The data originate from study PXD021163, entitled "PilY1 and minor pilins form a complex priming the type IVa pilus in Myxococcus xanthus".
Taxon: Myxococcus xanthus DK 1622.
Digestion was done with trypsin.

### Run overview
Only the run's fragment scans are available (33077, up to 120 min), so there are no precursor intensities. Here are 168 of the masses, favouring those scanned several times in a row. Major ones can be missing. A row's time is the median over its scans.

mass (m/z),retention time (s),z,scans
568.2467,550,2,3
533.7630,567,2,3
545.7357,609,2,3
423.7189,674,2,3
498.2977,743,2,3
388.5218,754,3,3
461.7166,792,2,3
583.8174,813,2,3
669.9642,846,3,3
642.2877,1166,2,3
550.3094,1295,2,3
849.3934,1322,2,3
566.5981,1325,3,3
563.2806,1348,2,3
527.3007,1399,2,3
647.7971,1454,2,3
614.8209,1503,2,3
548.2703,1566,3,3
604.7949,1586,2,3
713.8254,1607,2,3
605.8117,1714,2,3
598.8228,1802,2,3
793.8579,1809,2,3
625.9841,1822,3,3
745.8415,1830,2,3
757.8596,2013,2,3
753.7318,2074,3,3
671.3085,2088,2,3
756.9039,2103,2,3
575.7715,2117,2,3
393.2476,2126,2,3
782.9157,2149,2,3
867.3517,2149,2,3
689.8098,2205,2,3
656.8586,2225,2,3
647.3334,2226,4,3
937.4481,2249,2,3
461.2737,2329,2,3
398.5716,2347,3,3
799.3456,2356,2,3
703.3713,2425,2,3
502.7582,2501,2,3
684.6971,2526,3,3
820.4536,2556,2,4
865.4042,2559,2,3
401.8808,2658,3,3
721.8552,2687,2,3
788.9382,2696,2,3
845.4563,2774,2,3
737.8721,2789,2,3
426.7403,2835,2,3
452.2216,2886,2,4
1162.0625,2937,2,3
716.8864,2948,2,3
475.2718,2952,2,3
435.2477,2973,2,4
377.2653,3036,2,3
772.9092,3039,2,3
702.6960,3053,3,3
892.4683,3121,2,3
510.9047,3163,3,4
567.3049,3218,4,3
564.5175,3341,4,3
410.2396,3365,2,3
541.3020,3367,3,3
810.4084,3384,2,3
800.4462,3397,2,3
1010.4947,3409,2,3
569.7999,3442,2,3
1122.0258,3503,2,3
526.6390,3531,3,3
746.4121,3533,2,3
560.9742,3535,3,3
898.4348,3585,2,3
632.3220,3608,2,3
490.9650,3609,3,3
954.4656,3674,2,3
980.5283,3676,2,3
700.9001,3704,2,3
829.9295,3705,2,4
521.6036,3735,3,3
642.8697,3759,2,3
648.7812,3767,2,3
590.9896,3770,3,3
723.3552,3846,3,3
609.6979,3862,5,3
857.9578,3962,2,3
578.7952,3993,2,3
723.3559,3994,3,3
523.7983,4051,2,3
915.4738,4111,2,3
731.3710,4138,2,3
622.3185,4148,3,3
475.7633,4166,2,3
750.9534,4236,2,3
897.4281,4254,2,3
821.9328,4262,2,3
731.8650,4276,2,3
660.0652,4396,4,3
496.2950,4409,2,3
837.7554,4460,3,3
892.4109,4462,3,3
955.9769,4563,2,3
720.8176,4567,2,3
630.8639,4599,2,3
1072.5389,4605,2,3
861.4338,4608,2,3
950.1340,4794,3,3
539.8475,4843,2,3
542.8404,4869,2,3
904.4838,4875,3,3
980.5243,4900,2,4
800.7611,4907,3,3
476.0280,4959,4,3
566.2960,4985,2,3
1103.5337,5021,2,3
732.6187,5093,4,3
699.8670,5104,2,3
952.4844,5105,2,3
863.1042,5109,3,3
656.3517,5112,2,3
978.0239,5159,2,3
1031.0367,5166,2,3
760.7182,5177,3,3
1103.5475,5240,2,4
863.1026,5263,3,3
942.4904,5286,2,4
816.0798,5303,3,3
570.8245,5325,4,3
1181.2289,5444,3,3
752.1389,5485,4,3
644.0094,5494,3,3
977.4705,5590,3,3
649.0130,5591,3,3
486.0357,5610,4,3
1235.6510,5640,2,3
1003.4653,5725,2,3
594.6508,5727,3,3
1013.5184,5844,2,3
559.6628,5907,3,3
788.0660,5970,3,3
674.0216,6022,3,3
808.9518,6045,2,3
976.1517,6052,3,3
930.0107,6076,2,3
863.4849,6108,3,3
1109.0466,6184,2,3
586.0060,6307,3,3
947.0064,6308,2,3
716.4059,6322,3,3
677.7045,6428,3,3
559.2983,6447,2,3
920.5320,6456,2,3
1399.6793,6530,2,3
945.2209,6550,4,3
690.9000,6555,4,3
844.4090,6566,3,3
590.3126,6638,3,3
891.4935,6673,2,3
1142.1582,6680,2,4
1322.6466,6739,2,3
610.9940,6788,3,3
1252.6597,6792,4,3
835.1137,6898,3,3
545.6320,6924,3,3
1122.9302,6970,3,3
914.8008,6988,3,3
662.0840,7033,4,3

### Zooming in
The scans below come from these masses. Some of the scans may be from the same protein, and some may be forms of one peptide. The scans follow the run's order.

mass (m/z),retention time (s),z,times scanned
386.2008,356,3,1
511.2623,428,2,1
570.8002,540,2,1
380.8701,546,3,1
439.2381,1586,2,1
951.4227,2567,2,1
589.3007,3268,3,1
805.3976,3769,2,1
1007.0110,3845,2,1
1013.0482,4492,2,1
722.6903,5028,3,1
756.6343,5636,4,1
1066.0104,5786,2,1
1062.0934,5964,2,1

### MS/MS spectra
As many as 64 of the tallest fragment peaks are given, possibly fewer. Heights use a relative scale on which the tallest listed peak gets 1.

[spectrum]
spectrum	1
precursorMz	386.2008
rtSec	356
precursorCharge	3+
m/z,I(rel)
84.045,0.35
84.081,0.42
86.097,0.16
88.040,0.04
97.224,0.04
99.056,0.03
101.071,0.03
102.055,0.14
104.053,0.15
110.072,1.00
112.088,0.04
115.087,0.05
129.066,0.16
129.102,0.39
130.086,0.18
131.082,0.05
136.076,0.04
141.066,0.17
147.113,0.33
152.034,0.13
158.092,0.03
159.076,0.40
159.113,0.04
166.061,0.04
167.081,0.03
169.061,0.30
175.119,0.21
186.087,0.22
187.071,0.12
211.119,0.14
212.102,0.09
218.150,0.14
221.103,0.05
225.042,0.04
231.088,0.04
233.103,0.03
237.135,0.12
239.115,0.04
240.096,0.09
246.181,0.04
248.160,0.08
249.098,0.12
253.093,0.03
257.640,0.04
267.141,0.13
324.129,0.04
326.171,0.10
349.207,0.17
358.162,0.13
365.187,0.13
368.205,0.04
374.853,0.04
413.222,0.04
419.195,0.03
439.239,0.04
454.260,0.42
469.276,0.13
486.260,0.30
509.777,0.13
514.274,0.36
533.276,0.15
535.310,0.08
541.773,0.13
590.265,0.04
Peak identities: 84.045 immonium Q-NH3 | 84.081 immonium K-NH3 | 101.071 immonium Q | 104.053 immonium M | 112.088 immonium R-NH3 | 129.102 y1-H2O | 130.086 y1-NH3 | 147.113 y1 | 158.092 a2 | 169.061 b2-NH3 | 186.087 b2 | 218.150 y2 | 239.115 b3-H2O | 240.096 b3-NH3 | 267.141 y5 2+ | 365.187 y3 | 368.205 int. RPN | 413.222 b4 | 419.195 y4-NH3 | 439.239 int. ARPN | 454.260 y9-CH4SO 2+ | 469.276 y5-CH4SO | 486.260 y9 2+ | 533.276 y5 | 541.773 y10-NH3 2+
Likeliest peptide: GQARPNPAM[Oxidation]AK
Certainty: confident

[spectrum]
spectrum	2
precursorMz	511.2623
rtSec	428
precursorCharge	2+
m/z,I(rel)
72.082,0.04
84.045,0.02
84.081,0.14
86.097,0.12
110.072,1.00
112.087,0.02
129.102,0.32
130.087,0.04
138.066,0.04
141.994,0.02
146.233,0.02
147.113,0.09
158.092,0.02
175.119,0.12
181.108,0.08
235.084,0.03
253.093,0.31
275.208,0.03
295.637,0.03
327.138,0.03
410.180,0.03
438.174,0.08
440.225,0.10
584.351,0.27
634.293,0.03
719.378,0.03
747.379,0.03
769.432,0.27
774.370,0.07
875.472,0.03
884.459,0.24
Peak identities: 84.045 immonium Q-NH3 | 86.097 immonium L/I | 110.072 immonium H | 112.087 immonium R-NH3 | 158.092 y1-NH3 | 175.119 y1 | 235.084 b2-H2O | 253.093 b2 | 410.180 a4 | 438.174 b4 | 584.351 y5 | 769.432 y7 | 884.459 y8
Likeliest peptide: HDGQPLAQR
Certainty: confident

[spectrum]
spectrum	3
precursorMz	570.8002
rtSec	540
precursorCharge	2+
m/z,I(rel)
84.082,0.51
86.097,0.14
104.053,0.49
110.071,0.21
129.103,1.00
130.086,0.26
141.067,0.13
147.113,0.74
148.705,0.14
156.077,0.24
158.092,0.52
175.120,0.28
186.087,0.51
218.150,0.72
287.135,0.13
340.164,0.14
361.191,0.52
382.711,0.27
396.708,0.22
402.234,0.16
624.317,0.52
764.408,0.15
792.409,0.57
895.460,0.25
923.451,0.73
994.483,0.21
Against scan 1, this peptide measures about 15.99 Da lighter. The peaks in common include scan 1's b2, y1 and y2.
Peak identities: 84.082 immonium K-NH3 | 104.053 immonium M | 129.103 y1-H2O | 130.086 y1-NH3 | 147.113 y1 | 158.092 a2 | 186.087 b2 | 218.150 y2 | 361.191 b7 2+ | 396.708 b8 2+ | 624.317 b6 | 792.409 b8 | 895.460 a9 | 923.451 b9 | 994.483 b10
Likeliest peptide: GQARPNPAMAK
Certainty: confident

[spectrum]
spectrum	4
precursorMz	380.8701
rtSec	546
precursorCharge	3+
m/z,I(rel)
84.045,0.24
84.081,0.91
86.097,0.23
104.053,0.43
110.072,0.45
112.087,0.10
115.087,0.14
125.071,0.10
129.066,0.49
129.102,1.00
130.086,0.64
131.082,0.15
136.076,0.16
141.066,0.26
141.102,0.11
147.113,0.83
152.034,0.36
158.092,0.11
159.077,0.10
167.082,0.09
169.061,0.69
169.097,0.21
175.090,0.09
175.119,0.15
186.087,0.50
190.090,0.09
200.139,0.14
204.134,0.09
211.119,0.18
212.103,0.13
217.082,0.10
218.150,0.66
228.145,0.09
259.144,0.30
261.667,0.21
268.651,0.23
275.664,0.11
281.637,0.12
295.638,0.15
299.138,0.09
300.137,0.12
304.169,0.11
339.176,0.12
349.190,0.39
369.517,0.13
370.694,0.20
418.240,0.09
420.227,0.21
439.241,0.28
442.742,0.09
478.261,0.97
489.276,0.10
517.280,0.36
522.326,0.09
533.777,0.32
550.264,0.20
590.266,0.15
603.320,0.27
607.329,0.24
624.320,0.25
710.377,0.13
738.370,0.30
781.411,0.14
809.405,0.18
The same neutral mass as scan 3, at another charge and at about the same time. The peaks in common include that scan's b2, b6, y1 and y2.
Peak identities: 84.045 immonium Q-NH3 | 84.081 immonium K-NH3 | 104.053 immonium M | 112.087 immonium R-NH3 | 129.102 y1-H2O | 130.086 y1-NH3 | 141.102 int. PA-CO | 147.113 y1 | 158.092 a2 | 169.061 b2-NH3 | 169.097 int. PA | 186.087 b2 | 200.139 y2-H2O | 212.103 int. PN | 218.150 y2 | 228.145 int. AR | 259.144 y5 2+ | 300.137 int. PAM | 349.190 y3 | 420.227 y4 | 439.241 int. ARPN | 442.742 y8 2+ | 478.261 y9 2+ | 517.280 y5 | 533.777 y10-NH3 2+ | 624.320 b6
Likeliest peptide: GQARPNPAMAK
Certainty: confident

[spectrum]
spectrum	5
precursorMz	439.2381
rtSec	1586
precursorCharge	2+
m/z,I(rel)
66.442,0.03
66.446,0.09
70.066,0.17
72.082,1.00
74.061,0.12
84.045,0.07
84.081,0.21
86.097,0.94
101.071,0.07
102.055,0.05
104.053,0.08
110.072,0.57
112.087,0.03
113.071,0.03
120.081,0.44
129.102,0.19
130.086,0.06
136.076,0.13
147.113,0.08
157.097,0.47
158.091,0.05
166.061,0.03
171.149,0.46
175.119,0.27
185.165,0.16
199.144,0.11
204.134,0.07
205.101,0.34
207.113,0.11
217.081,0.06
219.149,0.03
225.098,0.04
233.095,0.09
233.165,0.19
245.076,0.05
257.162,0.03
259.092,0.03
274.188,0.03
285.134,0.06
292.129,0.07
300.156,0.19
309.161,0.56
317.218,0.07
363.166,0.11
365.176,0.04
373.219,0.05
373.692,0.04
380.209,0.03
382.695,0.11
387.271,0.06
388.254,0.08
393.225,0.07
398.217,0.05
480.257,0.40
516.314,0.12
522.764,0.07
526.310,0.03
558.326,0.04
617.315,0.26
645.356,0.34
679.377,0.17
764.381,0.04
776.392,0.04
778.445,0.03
Peak identities: 86.097 immonium L/I | 110.072 immonium H | 112.087 immonium R-NH3 | 120.081 immonium F | 158.091 y1-NH3 | 175.119 y1 | 225.098 int. HS | 233.165 a2 | 285.134 int. FH | 300.156 y5-H2O 2+ | 309.161 y5 2+ | 373.692 y6-H2O 2+ | 380.209 b3-H2O | 382.695 y6 2+ | 393.225 y3 | 398.217 b3 | 480.257 y4 | 617.315 y5 | 764.381 y6
Likeliest peptide: LFHSFAR
Certainty: confident
Apparently also in the isolation window: TMEEIVR [z=2] - 233.095 b2 | 274.188 y2 | 387.271 y3 | 516.314 y4 | 645.356 y5 | 776.392 y6

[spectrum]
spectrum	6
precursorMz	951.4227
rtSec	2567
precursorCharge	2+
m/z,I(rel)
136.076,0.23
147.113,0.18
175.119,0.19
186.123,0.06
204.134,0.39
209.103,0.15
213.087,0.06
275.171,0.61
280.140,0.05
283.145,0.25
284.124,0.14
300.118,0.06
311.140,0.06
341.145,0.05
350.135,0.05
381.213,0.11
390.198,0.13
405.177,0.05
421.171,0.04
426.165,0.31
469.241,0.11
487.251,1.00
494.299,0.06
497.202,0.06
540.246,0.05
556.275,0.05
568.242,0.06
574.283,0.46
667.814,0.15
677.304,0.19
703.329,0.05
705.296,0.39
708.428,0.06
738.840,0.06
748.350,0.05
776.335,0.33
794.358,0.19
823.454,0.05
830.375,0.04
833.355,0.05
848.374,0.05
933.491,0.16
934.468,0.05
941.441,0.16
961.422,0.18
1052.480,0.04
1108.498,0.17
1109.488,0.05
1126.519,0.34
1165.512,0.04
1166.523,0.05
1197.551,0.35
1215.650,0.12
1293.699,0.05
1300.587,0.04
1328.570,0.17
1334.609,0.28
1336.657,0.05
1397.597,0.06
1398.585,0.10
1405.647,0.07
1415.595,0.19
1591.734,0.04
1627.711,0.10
Peak identities: 136.076 immonium Y | 147.113 y1 | 186.123 y2-H2O | 204.134 y2 | 209.103 int. AH | 213.087 int. PD | 275.171 y3 | 280.140 int. AAH | 283.145 a2 | 284.124 int. PDA | 300.118 int. SPD | 311.140 b2 | 341.145 int. PDAG | 350.135 int. YDA | 390.198 y4 | 405.177 int. GYSP | 421.171 int. YDAA | 426.165 b3 | 469.241 y5-H2O | 487.251 y5 | 497.202 b4 | 540.246 a5 | 556.275 y6-H2O | 568.242 b5 | 574.283 y6 | 667.814 y13 2+ | 677.304 a6 | 703.329 y14 2+ | 705.296 b6 | 738.840 y15 2+ | 776.335 b7 | 794.358 y8 | 833.355 b8 | 941.441 y9 | 961.422 b9 | 1052.480 y10-NH3 | 1108.498 b10 | 1109.488 y11-NH3 | 1126.519 y11 | 1165.512 b11 | 1166.523 b11 isotope | 1197.551 y12 | 1328.570 b12 | 1334.609 y13 | 1397.597 b13-H2O | 1398.585 b13-NH3 | 1405.647 y14 | 1415.595 b13 | 1591.734 y16 | 1627.711 b15
Likeliest peptide: FYDAAHAGQFGYSPDAGK
Certainty: confident

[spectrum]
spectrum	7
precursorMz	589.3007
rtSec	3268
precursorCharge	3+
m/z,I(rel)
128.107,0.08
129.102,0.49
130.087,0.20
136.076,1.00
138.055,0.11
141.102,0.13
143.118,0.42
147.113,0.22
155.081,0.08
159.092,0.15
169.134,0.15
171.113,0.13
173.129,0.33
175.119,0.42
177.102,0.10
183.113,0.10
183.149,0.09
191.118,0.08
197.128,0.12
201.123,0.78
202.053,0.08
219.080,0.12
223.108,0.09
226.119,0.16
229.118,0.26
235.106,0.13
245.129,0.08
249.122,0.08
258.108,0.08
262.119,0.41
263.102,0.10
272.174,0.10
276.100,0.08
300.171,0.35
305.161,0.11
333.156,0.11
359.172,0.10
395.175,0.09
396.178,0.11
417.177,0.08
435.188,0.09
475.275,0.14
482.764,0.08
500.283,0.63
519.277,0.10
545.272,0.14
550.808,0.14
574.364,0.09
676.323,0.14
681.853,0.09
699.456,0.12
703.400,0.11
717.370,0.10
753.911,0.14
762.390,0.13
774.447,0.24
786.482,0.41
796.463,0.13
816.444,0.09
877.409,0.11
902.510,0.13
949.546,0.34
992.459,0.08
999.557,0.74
Peak identities: 175.119 y1 | 258.108 int. AAD | 262.119 b3 | 305.161 a4 | 333.156 b4 | 435.188 int. ADFT | 500.283 y9 2+ | 550.808 y10 2+ | 574.364 y5 | 681.853 y12 2+ | 717.370 y13 2+ | 774.447 y7 | 902.510 y8 | 999.557 y9
Likeliest peptide: GGFAADFTPQAEASLKR
Certainty: confident

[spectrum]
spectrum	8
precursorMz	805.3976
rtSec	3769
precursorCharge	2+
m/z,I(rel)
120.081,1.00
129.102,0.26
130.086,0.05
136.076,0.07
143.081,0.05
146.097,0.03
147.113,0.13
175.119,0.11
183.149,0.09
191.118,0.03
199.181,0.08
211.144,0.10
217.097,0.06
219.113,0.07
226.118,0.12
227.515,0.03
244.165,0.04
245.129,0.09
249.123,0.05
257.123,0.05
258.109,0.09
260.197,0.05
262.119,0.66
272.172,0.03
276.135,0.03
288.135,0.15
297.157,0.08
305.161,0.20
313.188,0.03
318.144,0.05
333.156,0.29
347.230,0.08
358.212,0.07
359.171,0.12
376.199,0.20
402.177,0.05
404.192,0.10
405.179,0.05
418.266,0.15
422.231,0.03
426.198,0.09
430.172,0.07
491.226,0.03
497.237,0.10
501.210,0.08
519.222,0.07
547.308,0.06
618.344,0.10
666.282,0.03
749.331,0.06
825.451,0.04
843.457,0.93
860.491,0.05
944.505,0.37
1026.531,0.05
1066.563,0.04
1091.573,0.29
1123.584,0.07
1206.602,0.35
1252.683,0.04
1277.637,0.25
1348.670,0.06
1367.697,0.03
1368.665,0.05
Compared with scan 7, this peptide measures about 156.10 Da lighter. Recurring here: that scan's b3 and b4. Moved by the same mass, divided by the ion's charge: that scan's y5 to 418.266 (y4 here), y7 to 618.344 (y6 here), y9 to 843.457 (y8 here), y9 2+ to 422.231 (y8 2+ here).
Peak identities: 120.081 immonium F | 129.102 y1-H2O | 130.086 y1-NH3 | 143.081 int. AA | 147.113 y1 | 191.118 int. FA-CO | 219.113 int. FA | 226.118 int. PQ | 249.123 int. FT | 258.109 int. AAD | 260.197 y2 | 262.119 b3 | 276.135 int. GFA | 297.157 int. PQA | 305.161 a4 | 333.156 b4 | 347.230 y3 | 376.199 a5 | 404.192 b5 | 405.179 int. FAAD | 418.266 y4 | 422.231 y8 2+ | 426.198 int. PQAE | 491.226 a6 | 497.237 int. PQAEA | 501.210 b6-H2O | 519.222 b6 | 547.308 y5 | 618.344 y6 | 666.282 b7 | 749.331 b8-H2O | 825.451 y8-H2O | 843.457 y8 | 944.505 y9 | 1091.573 y10 | 1206.602 y11 | 1277.637 y12 | 1348.670 y13
Likeliest peptide: GGFAADFTPQAEASLK
Certainty: confident

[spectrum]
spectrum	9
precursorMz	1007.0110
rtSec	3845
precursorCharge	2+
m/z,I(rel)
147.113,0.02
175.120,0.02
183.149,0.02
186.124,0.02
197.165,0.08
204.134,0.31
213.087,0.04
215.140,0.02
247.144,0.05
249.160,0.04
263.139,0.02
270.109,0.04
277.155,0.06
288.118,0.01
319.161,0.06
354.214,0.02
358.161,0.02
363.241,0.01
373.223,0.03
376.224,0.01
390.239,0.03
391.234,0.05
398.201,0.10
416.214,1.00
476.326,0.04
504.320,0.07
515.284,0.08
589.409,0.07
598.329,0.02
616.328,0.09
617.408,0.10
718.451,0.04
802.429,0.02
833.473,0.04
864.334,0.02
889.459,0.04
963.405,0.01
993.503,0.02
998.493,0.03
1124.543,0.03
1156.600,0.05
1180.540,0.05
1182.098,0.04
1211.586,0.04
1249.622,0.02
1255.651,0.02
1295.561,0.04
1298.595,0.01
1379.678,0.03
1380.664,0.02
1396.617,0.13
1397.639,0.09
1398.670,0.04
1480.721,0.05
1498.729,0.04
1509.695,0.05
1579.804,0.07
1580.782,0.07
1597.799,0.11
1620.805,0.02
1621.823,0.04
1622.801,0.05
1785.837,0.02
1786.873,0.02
Peak identities: 147.113 y1 | 186.124 y2-H2O | 204.134 y2 | 213.087 int. PD | 215.140 int. LT | 249.160 int. YL-CO | 263.139 int. VY | 270.109 int. PDG | 277.155 int. YL | 319.161 y3 | 363.241 a3 | 373.223 b3-H2O | 376.224 int. VYL | 390.239 int. YLL | 391.234 b3 | 398.201 y4-H2O | 416.214 y4 | 476.326 a4 | 504.320 b4 | 515.284 y5 | 589.409 a5 | 598.329 y6-H2O | 616.328 y6 | 617.408 b5 | 718.451 b6 | 802.429 y8 | 833.473 b7 | 889.459 y9 | 993.503 b8 | 998.493 precursor-NH3 2+ | 1124.543 b9 | 1180.540 y11 | 1211.586 b10 | 1295.561 y12 | 1298.595 b11 | 1379.678 b12-H2O | 1380.664 b12-NH3 | 1396.617 y13 | 1480.721 b13-H2O | 1498.729 b13 | 1509.695 y14 | 1579.804 b14-H2O | 1580.782 b14-NH3 | 1597.799 b14 | 1622.801 y15 | 1785.837 y16
Likeliest peptide: KVYLLTDC[Carbamidomethyl]MSSVTVPDGK
Certainty: probable

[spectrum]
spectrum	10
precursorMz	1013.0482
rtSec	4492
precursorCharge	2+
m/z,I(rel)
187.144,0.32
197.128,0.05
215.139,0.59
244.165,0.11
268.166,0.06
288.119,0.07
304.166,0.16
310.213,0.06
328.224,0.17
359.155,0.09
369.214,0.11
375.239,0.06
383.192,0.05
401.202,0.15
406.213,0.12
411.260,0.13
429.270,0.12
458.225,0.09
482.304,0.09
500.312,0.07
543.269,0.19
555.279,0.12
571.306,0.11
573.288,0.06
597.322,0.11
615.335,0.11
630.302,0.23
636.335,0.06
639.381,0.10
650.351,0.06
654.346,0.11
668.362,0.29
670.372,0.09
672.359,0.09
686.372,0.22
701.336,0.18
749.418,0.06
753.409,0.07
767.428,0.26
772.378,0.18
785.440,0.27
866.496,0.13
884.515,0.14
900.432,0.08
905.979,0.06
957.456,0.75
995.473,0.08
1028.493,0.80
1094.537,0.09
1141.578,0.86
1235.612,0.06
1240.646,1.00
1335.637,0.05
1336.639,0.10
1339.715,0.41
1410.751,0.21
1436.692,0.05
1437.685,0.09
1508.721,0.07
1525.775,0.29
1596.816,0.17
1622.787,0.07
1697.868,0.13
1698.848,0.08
Peak identities: 187.144 a2 | 197.128 b2-H2O | 215.139 b2 | 288.119 int. TAD | 310.213 b3-H2O | 328.224 b3 | 359.155 int. TADA | 401.202 int. LTAD | 406.213 y3 | 411.260 b4-H2O | 429.270 b4 | 500.312 b5 | 543.269 y4 | 597.322 b6-H2O | 615.335 b6 | 630.302 y5 | 668.362 b7-H2O | 686.372 b7 | 701.336 y6 | 767.428 b8-H2O | 772.378 y7 | 785.440 b8 | 866.496 b9-H2O | 884.515 b9 | 900.432 y8 | 905.979 y18 2+ | 957.456 y9 | 1028.493 y10 | 1141.578 y11 | 1240.646 y12 | 1339.715 y13 | 1410.751 y14 | 1525.775 y15 | 1596.816 y16 | 1697.868 y17
Likeliest peptide: TLLTADAVVIAGQAASHC[Carbamidomethyl]VK
Certainty: confident

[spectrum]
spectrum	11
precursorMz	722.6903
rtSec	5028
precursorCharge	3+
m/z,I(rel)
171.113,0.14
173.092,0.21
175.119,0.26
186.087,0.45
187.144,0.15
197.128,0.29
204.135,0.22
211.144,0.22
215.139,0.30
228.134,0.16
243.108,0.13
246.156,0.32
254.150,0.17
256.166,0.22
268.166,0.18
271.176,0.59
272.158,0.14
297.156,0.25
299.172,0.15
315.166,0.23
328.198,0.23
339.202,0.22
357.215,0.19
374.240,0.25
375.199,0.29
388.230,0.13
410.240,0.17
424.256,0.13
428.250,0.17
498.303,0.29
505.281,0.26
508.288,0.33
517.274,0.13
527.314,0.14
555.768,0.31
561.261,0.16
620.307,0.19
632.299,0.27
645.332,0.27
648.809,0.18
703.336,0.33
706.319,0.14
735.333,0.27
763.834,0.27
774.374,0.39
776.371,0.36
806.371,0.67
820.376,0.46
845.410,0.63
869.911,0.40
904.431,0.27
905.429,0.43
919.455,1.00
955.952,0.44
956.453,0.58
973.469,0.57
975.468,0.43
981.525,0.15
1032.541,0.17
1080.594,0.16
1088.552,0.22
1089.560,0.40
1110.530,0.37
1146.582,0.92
Peak identities: 171.113 int. AV | 173.092 int. TA | 175.119 y1 | 187.144 int. IT-CO | 197.128 int. IT-H2O | 215.139 int. IT | 246.156 y2 | 256.166 b3 | 339.202 b4-H2O | 357.215 b4 | 375.199 y3 | 410.240 b5-H2O | 428.250 b5 | 527.314 b6 | 555.768 y11 2+ | 561.261 y5 | 632.299 y6 | 648.809 y12 2+ | 703.336 y7 | 706.319 y13 2+ | 763.834 y14 2+ | 774.374 y8 | 820.376 y15 2+ | 845.410 y9 | 869.911 y16 2+ | 905.429 y17 2+ | 955.952 y18 2+ | 956.453 y18 2+ isotope | 973.469 y10 | 1110.530 y11
Likeliest peptide: AAITAVLDDWHQAAAAADEAR
Certainty: confident
Apparently also in the isolation window: GAGLGGILADDMGLGK [z=2] - 186.087 b3 | 204.135 y2 | 299.172 b4 | 374.240 y4 | 505.281 y5 | 620.307 y6 | 735.333 y7 | 806.371 y8 | 919.455 y9 | 1032.541 y10 | 1089.560 y11 | 1146.582 y12

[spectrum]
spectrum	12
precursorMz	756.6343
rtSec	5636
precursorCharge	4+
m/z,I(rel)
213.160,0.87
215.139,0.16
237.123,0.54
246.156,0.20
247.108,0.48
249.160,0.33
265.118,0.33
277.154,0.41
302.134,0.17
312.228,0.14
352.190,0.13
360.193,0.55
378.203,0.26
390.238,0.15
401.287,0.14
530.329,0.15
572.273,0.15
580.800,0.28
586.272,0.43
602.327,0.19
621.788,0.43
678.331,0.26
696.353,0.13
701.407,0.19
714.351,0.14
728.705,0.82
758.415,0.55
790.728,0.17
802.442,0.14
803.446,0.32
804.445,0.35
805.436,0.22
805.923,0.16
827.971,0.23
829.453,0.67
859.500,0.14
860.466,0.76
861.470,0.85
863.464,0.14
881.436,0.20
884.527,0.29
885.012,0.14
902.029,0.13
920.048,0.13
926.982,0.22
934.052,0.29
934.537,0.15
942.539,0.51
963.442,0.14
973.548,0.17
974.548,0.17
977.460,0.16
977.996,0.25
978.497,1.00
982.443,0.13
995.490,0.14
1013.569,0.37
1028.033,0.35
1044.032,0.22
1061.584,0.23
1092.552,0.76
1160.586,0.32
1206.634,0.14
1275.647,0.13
Peak identities: 237.123 a2 | 246.156 y2 | 247.108 b2-H2O | 265.118 b2 | 360.193 b3-H2O | 378.203 b3 | 390.238 int. LYL | 602.327 y5 | 696.353 y20 3+ | 728.705 y21 3+ | 758.415 y7 | 790.728 y22 3+ | 829.453 y8 | 942.539 y9 | 995.490 y19 2+ | 1013.569 y10 | 1044.032 y20 2+ | 1092.552 y21 2+
Likeliest peptide: YTLYLWPPHC[Carbamidomethyl]LLGSDGHALAGVVQEAR
Certainty: confident

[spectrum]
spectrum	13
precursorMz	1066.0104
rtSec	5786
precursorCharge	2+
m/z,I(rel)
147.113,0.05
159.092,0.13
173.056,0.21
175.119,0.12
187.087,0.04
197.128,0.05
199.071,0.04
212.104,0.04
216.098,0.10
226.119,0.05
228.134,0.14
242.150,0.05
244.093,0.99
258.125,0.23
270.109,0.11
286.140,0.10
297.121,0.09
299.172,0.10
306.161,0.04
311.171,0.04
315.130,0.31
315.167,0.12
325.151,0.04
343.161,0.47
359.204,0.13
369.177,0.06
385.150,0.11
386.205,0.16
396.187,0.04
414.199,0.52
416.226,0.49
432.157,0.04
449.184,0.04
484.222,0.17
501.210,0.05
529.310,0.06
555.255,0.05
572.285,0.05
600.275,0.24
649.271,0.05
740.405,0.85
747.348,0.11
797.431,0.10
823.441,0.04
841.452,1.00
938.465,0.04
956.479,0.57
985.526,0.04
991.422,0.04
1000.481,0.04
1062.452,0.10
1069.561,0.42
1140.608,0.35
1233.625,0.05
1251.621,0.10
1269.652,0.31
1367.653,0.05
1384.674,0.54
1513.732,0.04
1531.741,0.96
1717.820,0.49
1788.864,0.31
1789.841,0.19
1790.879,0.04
Peak identities: 159.092 immonium W | 173.056 b2 | 175.119 y1 | 212.104 int. PN | 216.098 a3 | 228.134 int. NL | 242.150 int. AVA | 244.093 b3 | 258.125 int. AW | 299.172 int. GAVA | 315.167 a4 | 325.151 b4-H2O | 343.161 b4 | 359.204 y3 | 386.205 a5 | 396.187 b5-H2O | 414.199 b5 | 416.226 y4 | 449.184 int. WFD | 529.310 y5 | 572.285 a6 | 600.275 b6 | 740.405 y7 | 747.348 b7 | 823.441 y8-H2O | 841.452 y8 | 938.465 y9-H2O | 956.479 y9 | 991.422 b9 | 1062.452 b10 | 1069.561 y10 | 1140.608 y11 | 1269.652 y12 | 1367.653 y13-NH3 | 1384.674 y13 | 1513.732 y14-H2O | 1531.741 y14 | 1717.820 y15 | 1788.864 y16
Likeliest peptide: DGAVAWFDEALDTPNLGPSR
Certainty: confident

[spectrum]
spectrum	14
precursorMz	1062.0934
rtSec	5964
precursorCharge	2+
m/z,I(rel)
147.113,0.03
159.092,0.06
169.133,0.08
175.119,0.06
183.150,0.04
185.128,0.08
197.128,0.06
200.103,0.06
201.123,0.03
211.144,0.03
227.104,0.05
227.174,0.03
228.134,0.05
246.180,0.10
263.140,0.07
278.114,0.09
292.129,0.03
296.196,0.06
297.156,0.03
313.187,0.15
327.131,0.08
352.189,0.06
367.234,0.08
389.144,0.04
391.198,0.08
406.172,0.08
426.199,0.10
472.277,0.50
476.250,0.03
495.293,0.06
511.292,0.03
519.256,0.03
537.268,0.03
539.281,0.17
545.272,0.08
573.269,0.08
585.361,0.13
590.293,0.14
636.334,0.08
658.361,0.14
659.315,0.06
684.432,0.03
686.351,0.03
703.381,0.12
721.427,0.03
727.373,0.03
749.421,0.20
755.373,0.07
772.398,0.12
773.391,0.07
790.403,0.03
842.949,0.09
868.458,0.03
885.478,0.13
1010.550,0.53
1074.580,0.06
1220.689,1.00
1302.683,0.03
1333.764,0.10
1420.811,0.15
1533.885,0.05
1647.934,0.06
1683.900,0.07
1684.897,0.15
Peak identities: 147.113 y1 | 183.150 int. IP-CO | 185.128 b2 | 200.103 int. AQ | 201.123 int. LS | 211.144 int. IP | 227.104 int. PE | 228.134 int. NL | 246.180 y2 | 278.114 int. YN | 292.129 int. QY | 313.187 b3 | 327.131 int. PND | 391.198 int. YNL | 406.172 int. QYN | 426.199 int. PNDV | 472.277 y4 | 476.250 b4 | 519.256 int. QYNL | 537.268 int. PIPND | 539.281 int. PNDVL | 573.269 b5-NH3 | 585.361 y5 | 590.293 b5 | 636.334 int. PIPNDV | 684.432 y6 | 686.351 b6-NH3 | 703.381 b6 | 772.398 b7-H2O | 773.391 b7-NH3 | 790.403 b7 | 885.478 b8-H2O | 1010.550 y9 | 1220.689 y11 | 1333.764 y12 | 1420.811 y13 | 1533.885 y14 | 1647.934 y15
Likeliest peptide: IAQYNLSIPIPNDVLPEVK
Certainty: confident

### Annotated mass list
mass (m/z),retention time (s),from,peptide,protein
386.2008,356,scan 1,GQARPNPAM[Oxidation]AK,Nicotinamidase (Q1CWC1)
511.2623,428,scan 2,HDGQPLAQR,Nicotinamidase (Q1CWC1)
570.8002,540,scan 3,GQARPNPAMAK,Nicotinamidase (Q1CWC1)
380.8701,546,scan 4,GQARPNPAMAK,Nicotinamidase (Q1CWC1)
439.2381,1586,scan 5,LFHSFAR,Nicotinamidase (Q1CWC1)
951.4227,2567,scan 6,FYDAAHAGQFGYSPDAGK,Nicotinamidase (Q1CWC1)
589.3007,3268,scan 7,GGFAADFTPQAEASLKR,Nicotinamidase (Q1CWC1)
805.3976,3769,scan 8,GGFAADFTPQAEASLK,Nicotinamidase (Q1CWC1)
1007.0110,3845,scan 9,KVYLLTDC[Carbamidomethyl]MSSVTVPDGK,Nicotinamidase (Q1CWC1)
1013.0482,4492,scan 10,TLLTADAVVIAGQAASHC[Carbamidomethyl]VK,Nicotinamidase (Q1CWC1)
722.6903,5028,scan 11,AAITAVLDDWHQAAAAADEAR,SnoaL-like domain-containing protein (Q1DE35)
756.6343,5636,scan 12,YTLYLWPPHC[Carbamidomethyl]LLGSDGHALAGVVQEAR,Nicotinamidase (Q1CWC1)
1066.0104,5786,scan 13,DGAVAWFDEALDTPNLGPSR,SnoaL-like domain-containing protein (Q1DE35)
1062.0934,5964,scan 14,IAQYNLSIPIPNDVLPEVK,SnoaL-like domain-containing protein (Q1DE35)

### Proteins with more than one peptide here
- Scans 1, 2, 3, 4, 5, 6, 7, 8, 9, 10 and 12: 9 peptides of Nicotinamidase (MXAN_7189, Q1CWC1). These scans cover residues 13-30, 143-153, 180-213, 242-250, 257-276 and 296-330 of its 354 residues.
- Scans 11, 13 and 14: 3 peptides of SnoaL-like domain-containing protein (MXAN_0825, Q1DE35). These scans cover residues 40-60, 113-132 and 146-164 of its 208 residues.